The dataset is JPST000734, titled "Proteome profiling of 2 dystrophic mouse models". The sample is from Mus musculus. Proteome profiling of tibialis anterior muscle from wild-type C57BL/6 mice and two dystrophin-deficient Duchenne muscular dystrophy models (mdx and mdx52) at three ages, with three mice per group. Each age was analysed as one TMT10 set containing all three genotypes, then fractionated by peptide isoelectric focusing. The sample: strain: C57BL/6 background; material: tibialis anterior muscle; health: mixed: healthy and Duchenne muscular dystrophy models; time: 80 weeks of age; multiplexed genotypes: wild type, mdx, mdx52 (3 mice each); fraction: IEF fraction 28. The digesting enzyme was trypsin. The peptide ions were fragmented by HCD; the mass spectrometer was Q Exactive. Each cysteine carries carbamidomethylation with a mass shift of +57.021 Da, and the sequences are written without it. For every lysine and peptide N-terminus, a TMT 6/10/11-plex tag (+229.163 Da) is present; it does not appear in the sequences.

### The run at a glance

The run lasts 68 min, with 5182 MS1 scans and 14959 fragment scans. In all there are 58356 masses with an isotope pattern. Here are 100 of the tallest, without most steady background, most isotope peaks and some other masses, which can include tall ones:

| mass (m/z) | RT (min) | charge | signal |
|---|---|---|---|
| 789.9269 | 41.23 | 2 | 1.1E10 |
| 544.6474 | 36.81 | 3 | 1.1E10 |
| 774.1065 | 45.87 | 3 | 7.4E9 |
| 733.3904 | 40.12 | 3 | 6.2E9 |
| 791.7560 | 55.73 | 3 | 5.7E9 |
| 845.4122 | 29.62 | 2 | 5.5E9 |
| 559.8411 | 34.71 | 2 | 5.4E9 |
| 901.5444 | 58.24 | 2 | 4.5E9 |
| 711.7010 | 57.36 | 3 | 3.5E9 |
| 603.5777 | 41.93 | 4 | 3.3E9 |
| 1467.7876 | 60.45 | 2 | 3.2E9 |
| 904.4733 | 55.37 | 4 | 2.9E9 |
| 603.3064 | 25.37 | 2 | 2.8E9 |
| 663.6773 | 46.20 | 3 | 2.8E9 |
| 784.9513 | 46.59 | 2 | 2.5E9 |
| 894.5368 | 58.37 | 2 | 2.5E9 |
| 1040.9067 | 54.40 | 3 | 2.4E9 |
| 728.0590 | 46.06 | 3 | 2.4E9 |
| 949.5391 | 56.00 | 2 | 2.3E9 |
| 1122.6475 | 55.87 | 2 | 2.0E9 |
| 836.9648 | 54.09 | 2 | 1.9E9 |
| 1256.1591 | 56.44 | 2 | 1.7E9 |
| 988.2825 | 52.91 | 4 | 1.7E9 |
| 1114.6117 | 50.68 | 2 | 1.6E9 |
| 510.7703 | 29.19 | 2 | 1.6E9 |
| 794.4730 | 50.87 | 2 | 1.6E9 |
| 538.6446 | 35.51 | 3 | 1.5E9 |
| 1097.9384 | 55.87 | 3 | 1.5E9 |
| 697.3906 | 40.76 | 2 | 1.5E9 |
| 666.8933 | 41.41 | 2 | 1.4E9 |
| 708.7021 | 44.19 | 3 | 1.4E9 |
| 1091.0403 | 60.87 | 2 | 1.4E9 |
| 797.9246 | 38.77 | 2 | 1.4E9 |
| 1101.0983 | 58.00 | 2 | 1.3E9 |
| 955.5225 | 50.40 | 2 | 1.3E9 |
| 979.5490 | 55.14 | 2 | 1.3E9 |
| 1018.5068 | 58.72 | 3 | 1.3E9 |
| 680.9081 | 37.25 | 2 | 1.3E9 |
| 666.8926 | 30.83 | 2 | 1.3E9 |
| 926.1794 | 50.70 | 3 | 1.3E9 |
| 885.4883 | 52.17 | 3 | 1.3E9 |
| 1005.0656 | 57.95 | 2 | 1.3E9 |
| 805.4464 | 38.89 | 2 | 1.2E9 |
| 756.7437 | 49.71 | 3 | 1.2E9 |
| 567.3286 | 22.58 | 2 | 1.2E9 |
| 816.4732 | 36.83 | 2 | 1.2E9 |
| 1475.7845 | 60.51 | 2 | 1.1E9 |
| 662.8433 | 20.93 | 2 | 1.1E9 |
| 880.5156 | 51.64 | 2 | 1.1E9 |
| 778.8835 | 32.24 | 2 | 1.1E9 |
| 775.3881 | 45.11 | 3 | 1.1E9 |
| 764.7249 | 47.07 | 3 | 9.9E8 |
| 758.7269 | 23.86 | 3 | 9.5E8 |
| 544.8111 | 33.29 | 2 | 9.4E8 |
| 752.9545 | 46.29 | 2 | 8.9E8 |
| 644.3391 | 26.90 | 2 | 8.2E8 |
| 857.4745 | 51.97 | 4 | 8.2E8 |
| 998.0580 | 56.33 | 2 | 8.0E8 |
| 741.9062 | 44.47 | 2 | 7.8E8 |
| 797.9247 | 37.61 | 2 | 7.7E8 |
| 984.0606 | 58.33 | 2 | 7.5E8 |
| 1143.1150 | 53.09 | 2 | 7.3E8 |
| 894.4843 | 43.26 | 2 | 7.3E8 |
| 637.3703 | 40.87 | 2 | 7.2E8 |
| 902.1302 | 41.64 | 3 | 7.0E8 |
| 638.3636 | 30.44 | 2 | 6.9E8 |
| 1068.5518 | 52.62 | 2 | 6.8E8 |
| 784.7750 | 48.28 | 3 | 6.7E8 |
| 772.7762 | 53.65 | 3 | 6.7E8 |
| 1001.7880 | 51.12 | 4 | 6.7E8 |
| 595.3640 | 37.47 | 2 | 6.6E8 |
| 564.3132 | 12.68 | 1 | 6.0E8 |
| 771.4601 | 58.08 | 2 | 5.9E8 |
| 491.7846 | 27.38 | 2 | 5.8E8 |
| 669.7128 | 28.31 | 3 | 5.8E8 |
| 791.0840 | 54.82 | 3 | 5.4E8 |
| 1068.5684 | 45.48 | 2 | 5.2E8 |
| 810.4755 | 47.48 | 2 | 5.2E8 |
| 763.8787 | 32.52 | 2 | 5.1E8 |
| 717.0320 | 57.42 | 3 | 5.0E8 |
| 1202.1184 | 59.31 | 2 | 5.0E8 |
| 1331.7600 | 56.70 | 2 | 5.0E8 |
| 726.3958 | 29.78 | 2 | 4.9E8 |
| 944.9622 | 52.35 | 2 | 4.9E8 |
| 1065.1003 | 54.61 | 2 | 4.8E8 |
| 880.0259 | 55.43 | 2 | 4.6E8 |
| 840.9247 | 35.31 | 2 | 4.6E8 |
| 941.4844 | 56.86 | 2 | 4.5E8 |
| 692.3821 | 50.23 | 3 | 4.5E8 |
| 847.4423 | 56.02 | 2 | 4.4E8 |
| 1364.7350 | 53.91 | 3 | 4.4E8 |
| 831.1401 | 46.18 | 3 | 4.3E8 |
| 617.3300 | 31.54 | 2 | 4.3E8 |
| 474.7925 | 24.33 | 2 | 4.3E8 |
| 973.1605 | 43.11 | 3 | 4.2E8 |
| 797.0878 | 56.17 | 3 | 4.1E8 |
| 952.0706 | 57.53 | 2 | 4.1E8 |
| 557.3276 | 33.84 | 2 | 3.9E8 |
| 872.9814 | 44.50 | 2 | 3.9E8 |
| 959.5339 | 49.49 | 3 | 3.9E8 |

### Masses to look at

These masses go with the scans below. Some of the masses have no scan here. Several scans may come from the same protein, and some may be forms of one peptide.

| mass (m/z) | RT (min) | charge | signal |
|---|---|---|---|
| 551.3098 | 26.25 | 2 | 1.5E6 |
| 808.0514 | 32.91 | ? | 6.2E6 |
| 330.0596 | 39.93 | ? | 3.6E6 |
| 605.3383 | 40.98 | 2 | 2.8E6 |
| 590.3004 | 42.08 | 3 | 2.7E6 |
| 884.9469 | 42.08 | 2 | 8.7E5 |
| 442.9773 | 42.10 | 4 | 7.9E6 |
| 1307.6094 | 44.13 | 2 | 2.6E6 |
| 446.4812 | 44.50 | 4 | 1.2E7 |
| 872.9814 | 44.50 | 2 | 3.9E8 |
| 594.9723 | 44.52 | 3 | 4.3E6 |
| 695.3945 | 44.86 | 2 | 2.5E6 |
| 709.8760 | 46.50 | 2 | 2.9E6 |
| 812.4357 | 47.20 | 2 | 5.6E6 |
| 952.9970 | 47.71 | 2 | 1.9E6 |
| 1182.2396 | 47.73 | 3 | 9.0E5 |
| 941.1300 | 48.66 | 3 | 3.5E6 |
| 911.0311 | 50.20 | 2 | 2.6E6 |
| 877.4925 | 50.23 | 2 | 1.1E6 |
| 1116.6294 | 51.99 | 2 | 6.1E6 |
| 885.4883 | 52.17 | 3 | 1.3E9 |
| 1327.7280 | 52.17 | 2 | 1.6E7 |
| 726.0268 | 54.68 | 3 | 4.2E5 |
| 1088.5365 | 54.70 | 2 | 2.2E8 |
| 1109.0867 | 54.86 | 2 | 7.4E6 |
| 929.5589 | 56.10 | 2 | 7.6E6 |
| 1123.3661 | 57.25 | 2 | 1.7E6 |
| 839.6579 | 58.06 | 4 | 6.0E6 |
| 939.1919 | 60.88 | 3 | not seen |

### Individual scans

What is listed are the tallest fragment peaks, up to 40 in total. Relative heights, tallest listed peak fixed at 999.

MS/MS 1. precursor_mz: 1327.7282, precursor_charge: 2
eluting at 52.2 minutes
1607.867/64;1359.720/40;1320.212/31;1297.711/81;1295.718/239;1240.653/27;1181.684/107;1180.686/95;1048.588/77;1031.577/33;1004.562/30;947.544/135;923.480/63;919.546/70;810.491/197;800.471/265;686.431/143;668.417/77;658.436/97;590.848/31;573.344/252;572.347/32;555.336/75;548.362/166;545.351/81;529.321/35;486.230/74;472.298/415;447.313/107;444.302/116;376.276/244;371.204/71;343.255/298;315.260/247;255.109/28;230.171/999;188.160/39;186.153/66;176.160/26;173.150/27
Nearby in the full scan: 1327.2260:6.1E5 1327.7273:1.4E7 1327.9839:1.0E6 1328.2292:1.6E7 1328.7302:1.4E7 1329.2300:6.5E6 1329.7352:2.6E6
Sequence: IETLNFTPVDDRVDYVTAK
Estimated confidence: 99%
Fragment annotation: 376.276 (y1), 447.313 (y2), 548.362 (y3), 810.491 (y5), 1180.686 (y8), 1295.718 (y9), 343.255 (b1), 472.298 (b2), 573.344 (b3), 686.431 (b4), 800.471 (b5), 947.544 (b6), 1048.588 (b7), 555.336 (b3-H2O), 668.417 (b4-H2O), 315.260 (a1), 444.302 (a2), 545.351 (a3), 658.436 (a4), 919.546 (a6), 371.204 (internal DRV), 486.230 (internal VDDR), 230.171 (tag ion), 1181.684 (y8 isotope)

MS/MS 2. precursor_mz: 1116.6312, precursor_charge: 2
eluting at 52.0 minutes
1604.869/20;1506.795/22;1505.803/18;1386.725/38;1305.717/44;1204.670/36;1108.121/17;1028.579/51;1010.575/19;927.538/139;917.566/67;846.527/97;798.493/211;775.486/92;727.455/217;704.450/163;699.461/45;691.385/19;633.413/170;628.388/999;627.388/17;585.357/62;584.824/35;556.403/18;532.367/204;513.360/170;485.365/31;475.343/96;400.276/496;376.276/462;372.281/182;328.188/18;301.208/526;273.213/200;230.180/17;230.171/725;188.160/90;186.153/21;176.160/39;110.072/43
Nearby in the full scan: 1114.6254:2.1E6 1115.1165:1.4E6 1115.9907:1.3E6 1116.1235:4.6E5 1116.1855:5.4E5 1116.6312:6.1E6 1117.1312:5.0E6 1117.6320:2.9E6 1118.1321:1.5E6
Sequence: AVLDVAETGTEAAAATGVK
Estimated confidence: 99%
Fragment annotation: 376.276 (y1), 475.343 (y2), 532.367 (y3), 633.413 (y4), 704.450 (y5), 775.486 (y6), 846.527 (y7), 917.566 (y8), 1204.670 (y11), 1305.717 (y12), 1505.803 (y14), 1604.869 (y15), 301.208 (b1), 400.276 (b2), 513.360 (b3), 628.388 (b4), 727.455 (b5), 798.493 (b6), 927.538 (b7), 1028.579 (b8), 1386.725 (b12), 1010.575 (b8-H2O), 273.213 (a1), 372.281 (a2), 485.365 (a3), 699.461 (a5), 1108.121 (precursor-NH3²⁺), 328.188 (internal VLD), 230.171 (tag ion), 1506.795 (y14 isotope)

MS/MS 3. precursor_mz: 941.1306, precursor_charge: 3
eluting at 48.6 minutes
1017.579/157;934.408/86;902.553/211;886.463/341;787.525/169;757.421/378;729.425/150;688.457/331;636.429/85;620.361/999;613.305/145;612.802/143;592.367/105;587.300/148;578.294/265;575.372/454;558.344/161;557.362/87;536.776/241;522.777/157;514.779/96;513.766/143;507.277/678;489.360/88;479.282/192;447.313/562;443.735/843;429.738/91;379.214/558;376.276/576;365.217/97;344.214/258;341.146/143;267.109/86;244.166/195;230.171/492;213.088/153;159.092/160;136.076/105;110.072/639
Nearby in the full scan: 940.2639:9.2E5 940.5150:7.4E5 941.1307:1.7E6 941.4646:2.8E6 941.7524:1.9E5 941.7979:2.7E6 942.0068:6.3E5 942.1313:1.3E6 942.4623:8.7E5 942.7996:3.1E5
Sequence: NYLHEWTCMPDQN(deam)DVIQAK
Estimated confidence: 95%
Fragment annotation: 376.276 (y1), 447.313 (y2), 575.372 (y3), 688.457 (y4), 787.525 (y5), 902.553 (y6), 1017.579 (y7), 344.214 (b1), 507.277 (b2), 620.361 (b3), 757.421 (b4), 379.214 (b4²⁺), 886.463 (b5), 443.735 (b5²⁺), 536.776 (b6²⁺), 587.300 (b7²⁺), 557.362 (y3-H2O), 558.344 (y3-NH3), 578.294 (b7-H2O²⁺), 479.282 (a2), 592.367 (a3), 729.425 (a4), 213.088 (internal PD), 267.109 (internal HE), 341.146 (internal PDQ), 110.072 (immonium H), 136.076 (immonium Y), 159.092 (immonium W), 230.171 (tag ion)

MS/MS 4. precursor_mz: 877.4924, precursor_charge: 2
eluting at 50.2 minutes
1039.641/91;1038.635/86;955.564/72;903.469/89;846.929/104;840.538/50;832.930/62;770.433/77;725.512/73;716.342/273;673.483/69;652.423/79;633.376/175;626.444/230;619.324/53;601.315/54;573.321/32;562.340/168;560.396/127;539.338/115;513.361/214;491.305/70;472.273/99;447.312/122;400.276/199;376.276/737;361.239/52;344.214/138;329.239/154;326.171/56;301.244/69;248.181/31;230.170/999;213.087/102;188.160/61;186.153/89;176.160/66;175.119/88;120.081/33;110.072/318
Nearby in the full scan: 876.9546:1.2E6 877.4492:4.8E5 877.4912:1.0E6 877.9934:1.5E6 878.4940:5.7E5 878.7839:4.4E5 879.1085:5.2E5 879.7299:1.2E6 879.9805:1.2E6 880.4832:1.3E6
Sequence: NQEN(deam)ISSVLYK
Estimated confidence: 50%
Next best: NQEN(deam)LSSVLYK 50%
These differ only by I and L, which have the same mass.
Fragment annotation for the leading candidate: 376.276 (y1), 539.338 (y2), 652.423 (y3), 1038.635 (y7), 344.214 (b1), 472.273 (b2), 601.315 (b3), 716.342 (b4), 573.321 (a3), 230.170 (tag ion), 1039.641 (y7 isotope)

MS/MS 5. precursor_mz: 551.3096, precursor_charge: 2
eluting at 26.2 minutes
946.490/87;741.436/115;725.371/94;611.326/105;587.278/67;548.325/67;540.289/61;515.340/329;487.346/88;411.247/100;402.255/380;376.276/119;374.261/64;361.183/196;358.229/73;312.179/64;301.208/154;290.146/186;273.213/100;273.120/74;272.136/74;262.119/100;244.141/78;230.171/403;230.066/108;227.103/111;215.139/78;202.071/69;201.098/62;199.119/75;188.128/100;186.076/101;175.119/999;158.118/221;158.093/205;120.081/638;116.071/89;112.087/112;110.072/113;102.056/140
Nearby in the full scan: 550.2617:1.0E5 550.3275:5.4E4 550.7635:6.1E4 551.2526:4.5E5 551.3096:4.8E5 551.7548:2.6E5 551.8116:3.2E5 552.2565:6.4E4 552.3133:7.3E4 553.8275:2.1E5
Sequence: ATLPEADR
Estimated confidence: 99%
Fragment annotation: 175.119 (y1), 290.146 (y2), 361.183 (y3), 587.278 (y5), 301.208 (b1), 402.255 (b2), 515.340 (b3), 741.436 (b5), 158.093 (y1-NH3), 272.136 (y2-H2O), 273.120 (y2-NH3), 273.213 (a1), 374.261 (a2), 487.346 (a3), 215.139 (internal TL), 227.103 (internal PE), 102.056 (immonium E), 112.087 (immonium R-NH3), 230.171 (tag ion)

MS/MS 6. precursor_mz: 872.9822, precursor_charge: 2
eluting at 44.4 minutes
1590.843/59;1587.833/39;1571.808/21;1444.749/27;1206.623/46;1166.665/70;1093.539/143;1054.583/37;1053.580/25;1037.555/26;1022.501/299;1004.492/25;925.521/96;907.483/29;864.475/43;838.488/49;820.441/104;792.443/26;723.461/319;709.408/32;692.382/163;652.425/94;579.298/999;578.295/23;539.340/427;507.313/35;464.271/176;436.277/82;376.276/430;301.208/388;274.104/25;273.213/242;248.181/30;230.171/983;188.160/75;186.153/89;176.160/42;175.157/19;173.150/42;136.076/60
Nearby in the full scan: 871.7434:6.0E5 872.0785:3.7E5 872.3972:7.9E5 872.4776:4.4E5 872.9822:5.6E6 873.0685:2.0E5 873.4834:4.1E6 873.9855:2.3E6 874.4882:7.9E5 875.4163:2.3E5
Sequence: AYDLQSDAIYK
Estimated confidence: 99%
Fragment annotation: 376.276 (y1), 539.340 (y2), 652.425 (y3), 723.461 (y4), 838.488 (y5), 925.521 (y6), 1053.580 (y7), 1166.665 (y8), 1444.749 (y10), 301.208 (b1), 464.271 (b2), 579.298 (b3), 692.382 (b4), 820.441 (b5), 1022.501 (b7), 1093.539 (b8), 1206.623 (b9), 1004.492 (b7-H2O), 273.213 (a1), 436.277 (a2), 792.443 (a5), 864.475 (precursor-NH3²⁺), 274.104 (internal SDA), 136.076 (immonium Y), 230.171 (tag ion)

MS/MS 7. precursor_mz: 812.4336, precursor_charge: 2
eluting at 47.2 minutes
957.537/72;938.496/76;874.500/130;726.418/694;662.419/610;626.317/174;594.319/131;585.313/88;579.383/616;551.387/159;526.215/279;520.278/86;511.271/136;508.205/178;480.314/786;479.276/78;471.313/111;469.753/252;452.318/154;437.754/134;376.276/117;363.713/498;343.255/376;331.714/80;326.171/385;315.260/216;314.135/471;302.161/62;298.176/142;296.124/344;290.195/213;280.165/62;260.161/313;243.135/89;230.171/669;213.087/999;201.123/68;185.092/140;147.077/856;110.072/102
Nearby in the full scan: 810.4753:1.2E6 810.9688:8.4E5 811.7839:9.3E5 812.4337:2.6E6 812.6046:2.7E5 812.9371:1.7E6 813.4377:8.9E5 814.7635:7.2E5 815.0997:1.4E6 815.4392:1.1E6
Sequence: IHVM(ox)PDTPDILQ
Estimated confidence: 99%
Fragment annotation: 147.077 (y1), 260.161 (y2), 343.255 (b1), 480.314 (b2), 579.383 (b3), 726.418 (b4), 938.496 (b6), 469.753 (b6²⁺), 520.278 (b7²⁺), 626.317 (b9²⁺), 243.135 (y2-NH3), 662.419 (b4-CH4SO), 874.500 (b6-CH4SO), 511.271 (b7-H2O²⁺), 315.260 (a1), 452.318 (a2), 551.387 (a3), 185.092 (internal PD-CO), 213.087 (internal PD), 296.124 (internal PDT-H2O), 314.135 (internal PDT), 326.171 (internal PDI), 526.215 (internal PDTPD), 110.072 (immonium H), 230.171 (tag ion)

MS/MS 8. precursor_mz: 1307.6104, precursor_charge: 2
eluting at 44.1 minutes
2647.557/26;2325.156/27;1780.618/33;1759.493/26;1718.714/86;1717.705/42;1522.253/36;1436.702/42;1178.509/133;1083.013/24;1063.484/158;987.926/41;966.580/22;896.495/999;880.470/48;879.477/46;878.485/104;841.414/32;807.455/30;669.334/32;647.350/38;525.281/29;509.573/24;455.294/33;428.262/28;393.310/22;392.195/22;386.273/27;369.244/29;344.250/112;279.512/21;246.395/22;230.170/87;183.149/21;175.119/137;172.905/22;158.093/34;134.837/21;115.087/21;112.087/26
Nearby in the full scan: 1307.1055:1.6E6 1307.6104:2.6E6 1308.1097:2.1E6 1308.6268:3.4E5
Sequence: RCELCDDGYFGDPLGSNGPVR picked at isotope +1
Estimated confidence: 90%
Fragment annotation: 175.119 (y1), 428.262 (y4), 896.495 (y9), 386.273 (b1), 1063.484 (b6), 1178.509 (b7), 1717.705 (b12), 158.093 (y1-NH3), 525.281 (y5-NH3), 669.334 (y7-NH3), 878.485 (y9-H2O), 879.477 (y9-NH3), 647.350 (a3), 112.087 (immonium R-NH3), 230.170 (tag ion), 1718.714 (b12 isotope)

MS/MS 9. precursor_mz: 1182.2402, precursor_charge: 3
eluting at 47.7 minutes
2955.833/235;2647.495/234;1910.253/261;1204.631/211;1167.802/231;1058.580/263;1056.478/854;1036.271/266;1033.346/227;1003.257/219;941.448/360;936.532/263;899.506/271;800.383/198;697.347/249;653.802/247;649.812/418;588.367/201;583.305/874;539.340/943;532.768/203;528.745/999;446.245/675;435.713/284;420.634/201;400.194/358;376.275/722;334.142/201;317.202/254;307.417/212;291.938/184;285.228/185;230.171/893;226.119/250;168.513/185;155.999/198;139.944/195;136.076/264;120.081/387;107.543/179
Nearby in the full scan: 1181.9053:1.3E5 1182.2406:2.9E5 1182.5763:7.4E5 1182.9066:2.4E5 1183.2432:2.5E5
Sequence: SEHSEAADQRLSTYSDGGAFFSATSTAYK picked at isotope +2
Estimated confidence: 55%
Next best: SEHSEAADQ(deam)RLSTYSDGGAFFSATSTAYK picked at isotope +1 30%
The extra dalton could be deamidation or an isotope peak.
Fragment annotation for the leading candidate: 376.275 (y1), 539.340 (y2), 899.506 (y6), 1204.631 (y9), 317.202 (b1), 446.245 (b2), 583.305 (b3), 400.194 (b5²⁺), 435.713 (b6²⁺), 941.448 (b7), 1056.478 (b8), 528.745 (b8²⁺), 120.081 (immonium F), 136.076 (immonium Y), 230.171 (tag ion)

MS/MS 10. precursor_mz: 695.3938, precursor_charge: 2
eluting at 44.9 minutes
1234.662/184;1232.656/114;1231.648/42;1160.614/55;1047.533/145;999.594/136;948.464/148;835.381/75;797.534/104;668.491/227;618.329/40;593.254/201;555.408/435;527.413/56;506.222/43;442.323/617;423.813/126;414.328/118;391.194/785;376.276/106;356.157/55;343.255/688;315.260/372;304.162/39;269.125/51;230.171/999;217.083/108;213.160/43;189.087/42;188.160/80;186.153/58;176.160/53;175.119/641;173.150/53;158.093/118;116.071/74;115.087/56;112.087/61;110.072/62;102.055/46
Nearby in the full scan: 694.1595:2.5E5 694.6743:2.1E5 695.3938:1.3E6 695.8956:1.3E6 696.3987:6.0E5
Sequence: LVIIESDSER
Estimated confidence: 75%
Next best: none of these 25%
Fragment annotation: 175.119 (y1), 304.162 (y2), 391.194 (y3), 506.222 (y4), 593.254 (y5), 835.381 (y7), 948.464 (y8), 1047.533 (y9), 343.255 (b1), 442.323 (b2), 555.408 (b3), 668.491 (b4), 797.534 (b5), 999.594 (b7), 158.093 (y1-NH3), 315.260 (a1), 414.328 (a2), 527.413 (a3), 189.087 (internal ES-CO), 213.160 (internal VI), 217.083 (internal ES), 102.055 (immonium E), 112.087 (immonium R-NH3), 230.171 (tag ion)

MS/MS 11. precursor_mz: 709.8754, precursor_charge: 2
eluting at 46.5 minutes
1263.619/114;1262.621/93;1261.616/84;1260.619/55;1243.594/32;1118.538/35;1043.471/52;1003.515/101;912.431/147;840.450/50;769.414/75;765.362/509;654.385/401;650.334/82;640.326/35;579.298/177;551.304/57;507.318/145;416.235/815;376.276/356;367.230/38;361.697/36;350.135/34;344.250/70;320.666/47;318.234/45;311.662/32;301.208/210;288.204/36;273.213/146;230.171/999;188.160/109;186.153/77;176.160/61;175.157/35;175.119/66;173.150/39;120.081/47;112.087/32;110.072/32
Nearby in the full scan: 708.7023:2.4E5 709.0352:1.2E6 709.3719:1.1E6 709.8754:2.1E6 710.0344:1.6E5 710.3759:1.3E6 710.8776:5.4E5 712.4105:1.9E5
Sequence: ADYADFMK
Estimated confidence: 99%
Fragment annotation: 376.276 (y1), 507.318 (y2), 654.385 (y3), 769.414 (y4), 840.450 (y5), 1003.515 (y6), 1118.538 (y7), 301.208 (b1), 416.235 (b2), 579.298 (b3), 650.334 (b4), 765.362 (b5), 912.431 (b6), 1043.471 (b7), 273.213 (a1), 551.304 (a3), 350.135 (internal DYA), 120.081 (immonium F), 230.171 (tag ion)

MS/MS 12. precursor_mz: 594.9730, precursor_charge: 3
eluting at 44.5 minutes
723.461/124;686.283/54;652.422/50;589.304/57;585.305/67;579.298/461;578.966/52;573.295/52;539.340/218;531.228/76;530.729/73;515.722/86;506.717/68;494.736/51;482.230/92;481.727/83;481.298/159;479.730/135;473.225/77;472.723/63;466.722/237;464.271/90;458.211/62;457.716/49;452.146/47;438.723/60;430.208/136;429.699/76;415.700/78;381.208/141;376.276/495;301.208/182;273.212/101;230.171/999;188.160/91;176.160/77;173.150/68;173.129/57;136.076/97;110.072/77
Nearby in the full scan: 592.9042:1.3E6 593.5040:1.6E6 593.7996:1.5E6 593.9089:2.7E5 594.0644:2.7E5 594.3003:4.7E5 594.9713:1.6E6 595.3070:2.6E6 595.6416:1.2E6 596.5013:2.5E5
Relative to scan 6, this peptide measures about 37.95 Da heavier. The peaks in common include scan 6's b1, b2, b3, y1, y2, y3 and y4.
Sequence: AYDLQSDAIYK and a calcium ion in place of two protons (+37.947 Da), position not fixed by the fragments
Estimated confidence: 90%
Fragment annotation: 376.276 (y1), 539.340 (y2), 652.422 (y3), 723.461 (y4), 438.723 (y5²⁺), 301.208 (b1), 464.271 (b2), 579.298 (b3), 430.208 (y5-NH3²⁺), 273.212 (a1), 136.076 (immonium Y), 230.171 (tag ion)

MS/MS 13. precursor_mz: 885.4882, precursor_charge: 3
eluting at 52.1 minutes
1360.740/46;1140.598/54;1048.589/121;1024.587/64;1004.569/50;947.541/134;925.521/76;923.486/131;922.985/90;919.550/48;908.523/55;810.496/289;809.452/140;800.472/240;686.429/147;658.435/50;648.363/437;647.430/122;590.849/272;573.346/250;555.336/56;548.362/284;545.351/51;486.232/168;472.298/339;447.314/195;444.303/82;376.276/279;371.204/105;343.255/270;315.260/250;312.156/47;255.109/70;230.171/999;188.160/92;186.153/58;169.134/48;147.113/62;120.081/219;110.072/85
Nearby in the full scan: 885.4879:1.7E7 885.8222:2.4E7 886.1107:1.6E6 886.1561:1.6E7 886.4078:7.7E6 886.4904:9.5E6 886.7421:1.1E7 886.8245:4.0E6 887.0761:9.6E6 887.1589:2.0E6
The same neutral mass as scan 1, in a different charge state and at about the same time. Recurring here: that scan's b4, b5, b6, b7, y1, y2, y3 and y5.
Sequence: IETLNFTPVDDRVDYVTAK
Estimated confidence: 99%
Fragment annotation: 376.276 (y1), 447.314 (y2), 548.362 (y3), 647.430 (y4), 810.496 (y5), 925.521 (y6), 1024.587 (y7), 590.849 (y8²⁺), 648.363 (y9²⁺), 343.255 (b1), 472.298 (b2), 573.346 (b3), 686.429 (b4), 800.472 (b5), 947.541 (b6), 1048.589 (b7), 922.985 (b14²⁺), 555.336 (b3-H2O), 315.260 (a1), 444.303 (a2), 545.351 (a3), 658.435 (a4), 919.550 (a6), 312.156 (internal PVD), 371.204 (internal DRV), 486.232 (internal VDDR), 120.081 (immonium F), 230.171 (tag ion), 923.486 (b14²⁺ isotope)

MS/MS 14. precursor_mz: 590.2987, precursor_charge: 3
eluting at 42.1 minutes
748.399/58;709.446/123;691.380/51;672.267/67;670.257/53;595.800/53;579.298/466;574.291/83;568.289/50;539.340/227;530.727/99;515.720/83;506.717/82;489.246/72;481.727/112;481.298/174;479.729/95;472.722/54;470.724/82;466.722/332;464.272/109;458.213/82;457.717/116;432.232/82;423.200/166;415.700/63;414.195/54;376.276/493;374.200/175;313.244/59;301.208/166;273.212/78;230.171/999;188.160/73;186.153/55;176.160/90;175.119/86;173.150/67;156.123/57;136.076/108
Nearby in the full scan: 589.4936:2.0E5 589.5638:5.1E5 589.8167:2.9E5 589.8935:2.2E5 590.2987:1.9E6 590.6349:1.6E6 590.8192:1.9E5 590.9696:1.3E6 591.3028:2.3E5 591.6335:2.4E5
Sequence: AYDLQSDAVYK + a calcium ion in place of two protons (+37.947 Da) (site open)
Estimated confidence: 90%
Fragment annotation: 376.276 (y1), 539.340 (y2), 709.446 (y4), 595.800 (y8²⁺), 301.208 (b1), 464.272 (b2), 579.298 (b3), 423.200 (y5-NH3²⁺), 273.212 (a1), 136.076 (immonium Y), 230.171 (tag ion)

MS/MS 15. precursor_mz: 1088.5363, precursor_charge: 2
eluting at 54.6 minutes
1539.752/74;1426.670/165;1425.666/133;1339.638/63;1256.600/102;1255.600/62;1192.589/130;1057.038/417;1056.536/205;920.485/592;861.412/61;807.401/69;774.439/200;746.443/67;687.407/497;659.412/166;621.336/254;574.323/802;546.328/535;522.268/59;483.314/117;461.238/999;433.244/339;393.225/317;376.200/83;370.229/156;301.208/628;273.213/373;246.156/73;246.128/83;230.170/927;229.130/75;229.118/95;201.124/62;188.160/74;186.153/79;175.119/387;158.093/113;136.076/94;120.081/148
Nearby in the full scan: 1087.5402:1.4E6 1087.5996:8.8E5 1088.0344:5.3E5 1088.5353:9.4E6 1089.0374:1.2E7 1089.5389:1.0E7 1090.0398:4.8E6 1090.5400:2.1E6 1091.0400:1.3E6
Sequence: ACLISM(ox)GYDLGEVEFAR
Estimated confidence: 99%
Fragment annotation: 175.119 (y1), 246.156 (y2), 393.225 (y3), 522.268 (y4), 621.336 (y5), 807.401 (y7), 920.485 (y8), 1255.600 (y11), 301.208 (b1), 461.238 (b2), 574.323 (b3), 687.407 (b4), 774.439 (b5), 158.093 (y1-NH3), 229.130 (y2-NH3), 376.200 (y3-NH3), 1425.666 (y13-CH4SO), 1192.589 (b9-CH4SO), 273.213 (a1), 433.244 (a2), 546.328 (a3), 659.412 (a4), 746.443 (a5), 1056.536 (precursor-CH4SO²⁺), 201.124 (internal IS), 229.118 (internal DL), 120.081 (immonium F), 136.076 (immonium Y), 230.170 (tag ion), 1057.038 (precursor-CH4SO²⁺ isotope), 1426.670 (y13-CH4SO isotope)

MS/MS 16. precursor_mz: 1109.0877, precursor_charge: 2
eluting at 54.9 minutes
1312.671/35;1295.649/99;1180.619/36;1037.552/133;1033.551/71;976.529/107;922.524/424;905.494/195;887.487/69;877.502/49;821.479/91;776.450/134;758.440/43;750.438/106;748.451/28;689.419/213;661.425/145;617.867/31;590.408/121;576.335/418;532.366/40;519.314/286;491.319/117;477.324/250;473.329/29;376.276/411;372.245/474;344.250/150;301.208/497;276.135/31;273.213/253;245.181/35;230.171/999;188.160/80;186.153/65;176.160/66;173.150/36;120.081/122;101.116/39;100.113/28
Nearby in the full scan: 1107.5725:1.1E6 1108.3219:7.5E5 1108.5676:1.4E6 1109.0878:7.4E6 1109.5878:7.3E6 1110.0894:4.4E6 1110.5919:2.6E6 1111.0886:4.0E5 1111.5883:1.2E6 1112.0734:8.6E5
Sequence: AAFGLSEAGFN(deam)TACLTK
Estimated confidence: 99%
Fragment annotation: 376.276 (y1), 477.324 (y2), 590.408 (y3), 750.438 (y4), 821.479 (y5), 922.524 (y6), 1037.552 (y7), 1312.671 (y10), 301.208 (b1), 372.245 (b2), 519.314 (b3), 576.335 (b4), 689.419 (b5), 776.450 (b6), 905.494 (b7), 976.529 (b8), 1033.551 (b9), 1180.619 (b10), 1295.649 (b11), 758.440 (b6-H2O), 887.487 (b7-H2O), 273.213 (a1), 344.250 (a2), 491.319 (a3), 661.425 (a5), 748.451 (a6), 877.502 (a7), 276.135 (internal AFG), 120.081 (immonium F), 230.171 (tag ion)

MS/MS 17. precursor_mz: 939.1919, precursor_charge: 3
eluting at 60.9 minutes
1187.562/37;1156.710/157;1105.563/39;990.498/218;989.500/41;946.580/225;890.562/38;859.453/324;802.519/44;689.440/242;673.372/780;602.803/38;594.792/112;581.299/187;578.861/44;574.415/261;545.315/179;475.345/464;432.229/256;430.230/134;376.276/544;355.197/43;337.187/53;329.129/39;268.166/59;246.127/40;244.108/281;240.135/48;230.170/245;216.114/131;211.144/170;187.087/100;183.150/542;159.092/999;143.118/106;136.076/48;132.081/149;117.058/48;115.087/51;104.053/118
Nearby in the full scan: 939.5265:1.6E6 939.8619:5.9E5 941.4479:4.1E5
Sequence: SDLQWMRGIGWVPIGSLDVVK picked at isotope +1
Estimated confidence: 90%
Fragment annotation: 376.276 (y1), 475.345 (y2), 574.415 (y3), 689.440 (y4), 802.519 (y5), 946.580 (y7), 1156.710 (y9), 578.861 (y9²⁺), 432.229 (b2), 545.315 (b3), 673.372 (b4), 859.453 (b5), 990.498 (b6), 183.150 (internal PI-CO), 211.144 (internal PI), 216.114 (internal GW-CO), 244.108 (internal GW), 268.166 (internal PIG), 355.197 (internal PIGS), 104.053 (immonium M), 159.092 (immonium W), 230.170 (tag ion)

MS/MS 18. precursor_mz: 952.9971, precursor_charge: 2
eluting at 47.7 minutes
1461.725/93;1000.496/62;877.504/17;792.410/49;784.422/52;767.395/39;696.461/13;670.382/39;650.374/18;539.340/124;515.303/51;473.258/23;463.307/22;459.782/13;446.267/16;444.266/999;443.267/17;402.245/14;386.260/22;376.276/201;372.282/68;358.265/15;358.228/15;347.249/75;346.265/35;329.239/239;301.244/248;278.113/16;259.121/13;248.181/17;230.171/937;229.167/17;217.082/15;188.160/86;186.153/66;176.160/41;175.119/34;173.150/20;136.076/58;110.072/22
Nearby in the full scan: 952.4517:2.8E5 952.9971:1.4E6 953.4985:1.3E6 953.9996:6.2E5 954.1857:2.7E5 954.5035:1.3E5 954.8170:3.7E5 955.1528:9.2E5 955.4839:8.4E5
Sequence: VN(deam)AYNISENMYK
Estimated confidence: 99%
Fragment annotation: 376.276 (y1), 539.340 (y2), 670.382 (y3), 784.422 (y4), 1000.496 (y6), 1461.725 (y10), 329.239 (b1), 444.266 (b2), 515.303 (b3), 792.410 (b5), 358.265 (y1-H2O), 767.395 (y4-NH3), 301.244 (a1), 217.082 (internal SE), 278.113 (internal YN), 136.076 (immonium Y), 230.171 (tag ion)

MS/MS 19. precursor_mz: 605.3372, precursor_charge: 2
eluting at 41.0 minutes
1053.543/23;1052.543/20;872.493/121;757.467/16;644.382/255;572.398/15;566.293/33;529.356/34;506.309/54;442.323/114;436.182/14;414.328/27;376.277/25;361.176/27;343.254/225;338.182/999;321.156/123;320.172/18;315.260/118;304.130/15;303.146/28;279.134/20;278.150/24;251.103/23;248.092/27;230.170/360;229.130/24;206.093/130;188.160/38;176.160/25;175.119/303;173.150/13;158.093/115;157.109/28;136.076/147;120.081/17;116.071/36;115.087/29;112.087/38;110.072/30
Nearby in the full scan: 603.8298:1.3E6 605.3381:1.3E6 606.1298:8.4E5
Sequence: LVSDIDYR
Estimated confidence: 99%
Fragment annotation: 175.119 (y1), 338.182 (y2), 566.293 (y4), 343.254 (b1), 442.323 (b2), 529.356 (b3), 644.382 (b4), 757.467 (b5), 872.493 (b6), 157.109 (y1-H2O), 158.093 (y1-NH3), 320.172 (y2-H2O), 321.156 (y2-NH3), 436.182 (y3-NH3), 315.260 (a1), 414.328 (a2), 112.087 (immonium R-NH3), 136.076 (immonium Y), 230.170 (tag ion)

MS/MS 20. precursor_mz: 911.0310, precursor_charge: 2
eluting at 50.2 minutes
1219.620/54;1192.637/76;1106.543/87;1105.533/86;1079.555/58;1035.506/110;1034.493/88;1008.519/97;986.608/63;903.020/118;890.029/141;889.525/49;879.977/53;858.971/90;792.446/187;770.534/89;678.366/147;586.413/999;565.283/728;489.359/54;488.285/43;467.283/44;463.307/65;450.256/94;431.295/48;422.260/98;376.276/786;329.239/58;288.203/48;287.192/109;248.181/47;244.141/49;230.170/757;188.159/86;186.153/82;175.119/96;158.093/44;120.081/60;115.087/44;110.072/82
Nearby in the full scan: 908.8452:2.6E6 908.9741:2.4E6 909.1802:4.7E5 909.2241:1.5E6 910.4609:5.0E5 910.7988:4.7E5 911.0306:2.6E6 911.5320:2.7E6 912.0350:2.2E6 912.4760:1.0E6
Sequence: GYDLRTDAIPIK picked at isotope +1
Estimated confidence: 90%
Fragment annotation: 376.276 (y1), 489.359 (y2), 586.413 (y3), 770.534 (y5), 986.608 (y7), 287.192 (b1), 450.256 (b2), 565.283 (b3), 678.366 (b4), 422.260 (a2), 230.170 (tag ion)

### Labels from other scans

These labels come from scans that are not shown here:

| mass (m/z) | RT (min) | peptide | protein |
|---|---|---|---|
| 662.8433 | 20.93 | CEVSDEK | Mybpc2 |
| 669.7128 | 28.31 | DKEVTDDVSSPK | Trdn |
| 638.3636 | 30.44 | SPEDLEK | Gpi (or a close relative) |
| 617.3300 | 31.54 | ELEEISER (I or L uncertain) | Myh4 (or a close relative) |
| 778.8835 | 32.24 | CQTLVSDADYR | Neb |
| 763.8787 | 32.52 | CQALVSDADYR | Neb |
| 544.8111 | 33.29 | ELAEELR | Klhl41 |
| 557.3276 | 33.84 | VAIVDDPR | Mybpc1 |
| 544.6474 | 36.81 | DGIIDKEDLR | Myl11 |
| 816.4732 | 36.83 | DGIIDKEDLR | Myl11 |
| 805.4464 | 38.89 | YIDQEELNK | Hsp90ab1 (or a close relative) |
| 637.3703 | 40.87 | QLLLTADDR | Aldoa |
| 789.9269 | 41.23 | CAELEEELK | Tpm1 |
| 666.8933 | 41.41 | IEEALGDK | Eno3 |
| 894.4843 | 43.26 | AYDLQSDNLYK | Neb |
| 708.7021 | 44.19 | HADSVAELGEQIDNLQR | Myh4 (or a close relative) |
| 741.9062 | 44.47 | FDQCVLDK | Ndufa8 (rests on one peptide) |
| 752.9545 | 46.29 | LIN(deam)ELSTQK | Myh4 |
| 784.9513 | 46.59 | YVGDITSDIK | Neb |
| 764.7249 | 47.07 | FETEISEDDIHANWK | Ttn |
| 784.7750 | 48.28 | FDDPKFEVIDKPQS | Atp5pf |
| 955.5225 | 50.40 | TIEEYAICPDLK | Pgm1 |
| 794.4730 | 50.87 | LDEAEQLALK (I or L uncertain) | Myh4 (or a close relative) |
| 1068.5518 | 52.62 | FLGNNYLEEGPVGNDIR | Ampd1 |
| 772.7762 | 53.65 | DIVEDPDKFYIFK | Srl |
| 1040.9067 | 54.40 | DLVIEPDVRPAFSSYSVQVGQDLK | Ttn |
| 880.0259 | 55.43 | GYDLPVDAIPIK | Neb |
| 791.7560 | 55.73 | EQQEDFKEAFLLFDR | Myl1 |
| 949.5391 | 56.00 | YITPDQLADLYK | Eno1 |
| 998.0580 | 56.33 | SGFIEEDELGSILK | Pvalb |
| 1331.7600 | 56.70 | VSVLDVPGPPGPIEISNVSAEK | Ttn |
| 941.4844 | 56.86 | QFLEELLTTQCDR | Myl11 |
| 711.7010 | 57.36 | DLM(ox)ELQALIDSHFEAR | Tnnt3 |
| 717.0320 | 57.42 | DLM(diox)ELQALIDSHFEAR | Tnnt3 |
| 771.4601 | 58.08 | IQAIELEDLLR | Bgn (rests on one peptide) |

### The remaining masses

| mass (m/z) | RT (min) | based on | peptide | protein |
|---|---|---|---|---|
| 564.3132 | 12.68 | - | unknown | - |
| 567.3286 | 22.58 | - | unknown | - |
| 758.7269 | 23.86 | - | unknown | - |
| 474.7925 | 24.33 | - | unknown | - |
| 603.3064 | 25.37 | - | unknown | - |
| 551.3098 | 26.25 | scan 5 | ATLPEADR | Actn3 |
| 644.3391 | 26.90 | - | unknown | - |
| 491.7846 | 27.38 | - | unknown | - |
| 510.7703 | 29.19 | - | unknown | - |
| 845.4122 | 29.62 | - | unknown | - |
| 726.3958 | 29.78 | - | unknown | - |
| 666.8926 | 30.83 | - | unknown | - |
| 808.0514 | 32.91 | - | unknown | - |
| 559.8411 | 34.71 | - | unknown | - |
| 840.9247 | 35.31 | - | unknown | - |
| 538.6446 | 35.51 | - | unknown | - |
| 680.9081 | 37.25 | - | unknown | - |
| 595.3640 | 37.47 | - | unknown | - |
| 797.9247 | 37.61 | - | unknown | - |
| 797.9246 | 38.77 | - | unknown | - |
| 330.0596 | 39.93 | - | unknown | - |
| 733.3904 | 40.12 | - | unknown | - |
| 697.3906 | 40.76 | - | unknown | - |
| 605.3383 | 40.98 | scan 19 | LVSDIDYR | Neb |
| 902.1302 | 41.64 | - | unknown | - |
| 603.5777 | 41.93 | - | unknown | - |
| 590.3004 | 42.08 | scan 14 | AYDLQSDAVYK with a calcium ion in place of two protons (+37.947 Da) (unlocalised) | Neb |
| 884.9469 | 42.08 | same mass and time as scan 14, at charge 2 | AYDLQSDAVYK plus a calcium ion in place of two protons (+37.947 Da), site not determined | Neb |
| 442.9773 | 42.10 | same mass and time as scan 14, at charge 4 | AYDLQSDAVYK with a calcium ion in place of two protons (+37.947 Da) (unlocalised) | Neb |
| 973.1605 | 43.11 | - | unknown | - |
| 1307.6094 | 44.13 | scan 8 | RCELCDDGYFGDPLGSNGPVR picked at isotope +1 | Lamc1 |
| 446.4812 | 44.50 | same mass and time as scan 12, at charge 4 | AYDLQSDAIYK with a calcium ion in place of two protons (+37.947 Da); the site is not settled | Neb |
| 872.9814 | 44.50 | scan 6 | AYDLQSDAIYK | Neb |
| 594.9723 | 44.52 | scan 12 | AYDLQSDAIYK with a calcium ion in place of two protons (+37.947 Da); the site is not settled | Neb |
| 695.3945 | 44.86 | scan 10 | LVIIESDSER (uncertain) | - |
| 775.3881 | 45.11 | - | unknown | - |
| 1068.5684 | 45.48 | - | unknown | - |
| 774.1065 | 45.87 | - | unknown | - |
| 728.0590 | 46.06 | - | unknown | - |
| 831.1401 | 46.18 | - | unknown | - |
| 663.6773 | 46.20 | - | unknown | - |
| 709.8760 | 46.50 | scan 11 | ADYADFMK | Neb |
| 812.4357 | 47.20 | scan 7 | IHVM(ox)PDTPDILQ | Neb |
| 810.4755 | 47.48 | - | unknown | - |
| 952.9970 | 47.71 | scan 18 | VN(deam)AYNISENMYK | Neb |
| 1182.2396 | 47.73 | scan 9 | SEHSEAADQRLSTYSDGGAFFSATSTAYK picked at isotope +2 (uncertain) | Neb |
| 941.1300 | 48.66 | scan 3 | NYLHEWTCMPDQN(deam)DVIQAK | Neb |
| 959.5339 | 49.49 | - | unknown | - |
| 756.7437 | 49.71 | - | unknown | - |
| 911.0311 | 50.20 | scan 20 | GYDLRTDAIPIK picked at isotope +1 | Neb |
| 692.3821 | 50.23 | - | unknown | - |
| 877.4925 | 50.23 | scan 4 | NQEN(deam)ISSVLYK (I or L uncertain) | Neb |
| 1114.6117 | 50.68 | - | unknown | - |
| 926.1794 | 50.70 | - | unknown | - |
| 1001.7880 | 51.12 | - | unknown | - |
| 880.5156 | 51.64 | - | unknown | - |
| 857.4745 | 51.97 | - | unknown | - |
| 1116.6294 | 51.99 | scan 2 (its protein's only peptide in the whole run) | AVLDVAETGTEAAAATGVK | Serpina3n (rests on one peptide) |
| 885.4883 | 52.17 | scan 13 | IETLNFTPVDDRVDYVTAK | Neb |
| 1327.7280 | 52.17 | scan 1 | IETLNFTPVDDRVDYVTAK | Neb |
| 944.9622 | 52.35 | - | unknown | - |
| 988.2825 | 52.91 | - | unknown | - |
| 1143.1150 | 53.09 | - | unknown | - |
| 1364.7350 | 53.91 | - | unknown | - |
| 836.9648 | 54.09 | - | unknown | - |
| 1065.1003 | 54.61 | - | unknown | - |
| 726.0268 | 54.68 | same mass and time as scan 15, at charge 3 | ACLISM(ox)GYDLGEVEFAR | Actn3 |
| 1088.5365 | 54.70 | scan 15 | ACLISM(ox)GYDLGEVEFAR | Actn3 |
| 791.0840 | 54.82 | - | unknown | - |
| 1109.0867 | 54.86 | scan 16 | AAFGLSEAGFN(deam)TACLTK | Sdha |
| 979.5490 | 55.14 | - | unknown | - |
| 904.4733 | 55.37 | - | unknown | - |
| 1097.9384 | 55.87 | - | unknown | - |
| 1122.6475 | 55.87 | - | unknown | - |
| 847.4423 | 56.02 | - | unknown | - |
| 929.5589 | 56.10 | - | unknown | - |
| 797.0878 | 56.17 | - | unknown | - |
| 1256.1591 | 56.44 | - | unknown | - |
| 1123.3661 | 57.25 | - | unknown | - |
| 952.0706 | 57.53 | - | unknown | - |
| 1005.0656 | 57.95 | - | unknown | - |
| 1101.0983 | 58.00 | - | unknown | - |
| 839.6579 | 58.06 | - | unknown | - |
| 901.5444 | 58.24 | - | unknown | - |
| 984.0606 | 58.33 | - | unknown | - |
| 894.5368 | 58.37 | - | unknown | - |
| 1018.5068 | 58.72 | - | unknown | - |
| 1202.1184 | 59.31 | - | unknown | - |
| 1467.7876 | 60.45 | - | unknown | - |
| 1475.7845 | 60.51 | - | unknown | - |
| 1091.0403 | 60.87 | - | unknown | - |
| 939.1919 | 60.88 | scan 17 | SDLQWMRGIGWVPIGSLDVVK picked at isotope +1 | Neb |

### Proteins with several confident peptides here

- Scans 1, 3, 4, 6, 7, 9, 11, 12, 13, 14, 17, 18, 19 and 20: 12 peptides of Nebulin (Neb, A0A571BF58). These scans cover residues 1037-1048, 1921-1928, 2034-2045, 2243-2254, 3138-3158, 3856-3866, 4585-4595, 4799-4825, 4875-4893, 7121-7131 and 7405-7433 of its 7523 residues.
- Scans 5 and 15: 2 peptides of Alpha-actinin-3 (Actn3, O88990). These scans cover residues 569-576 and 786-802 of its 900 residues.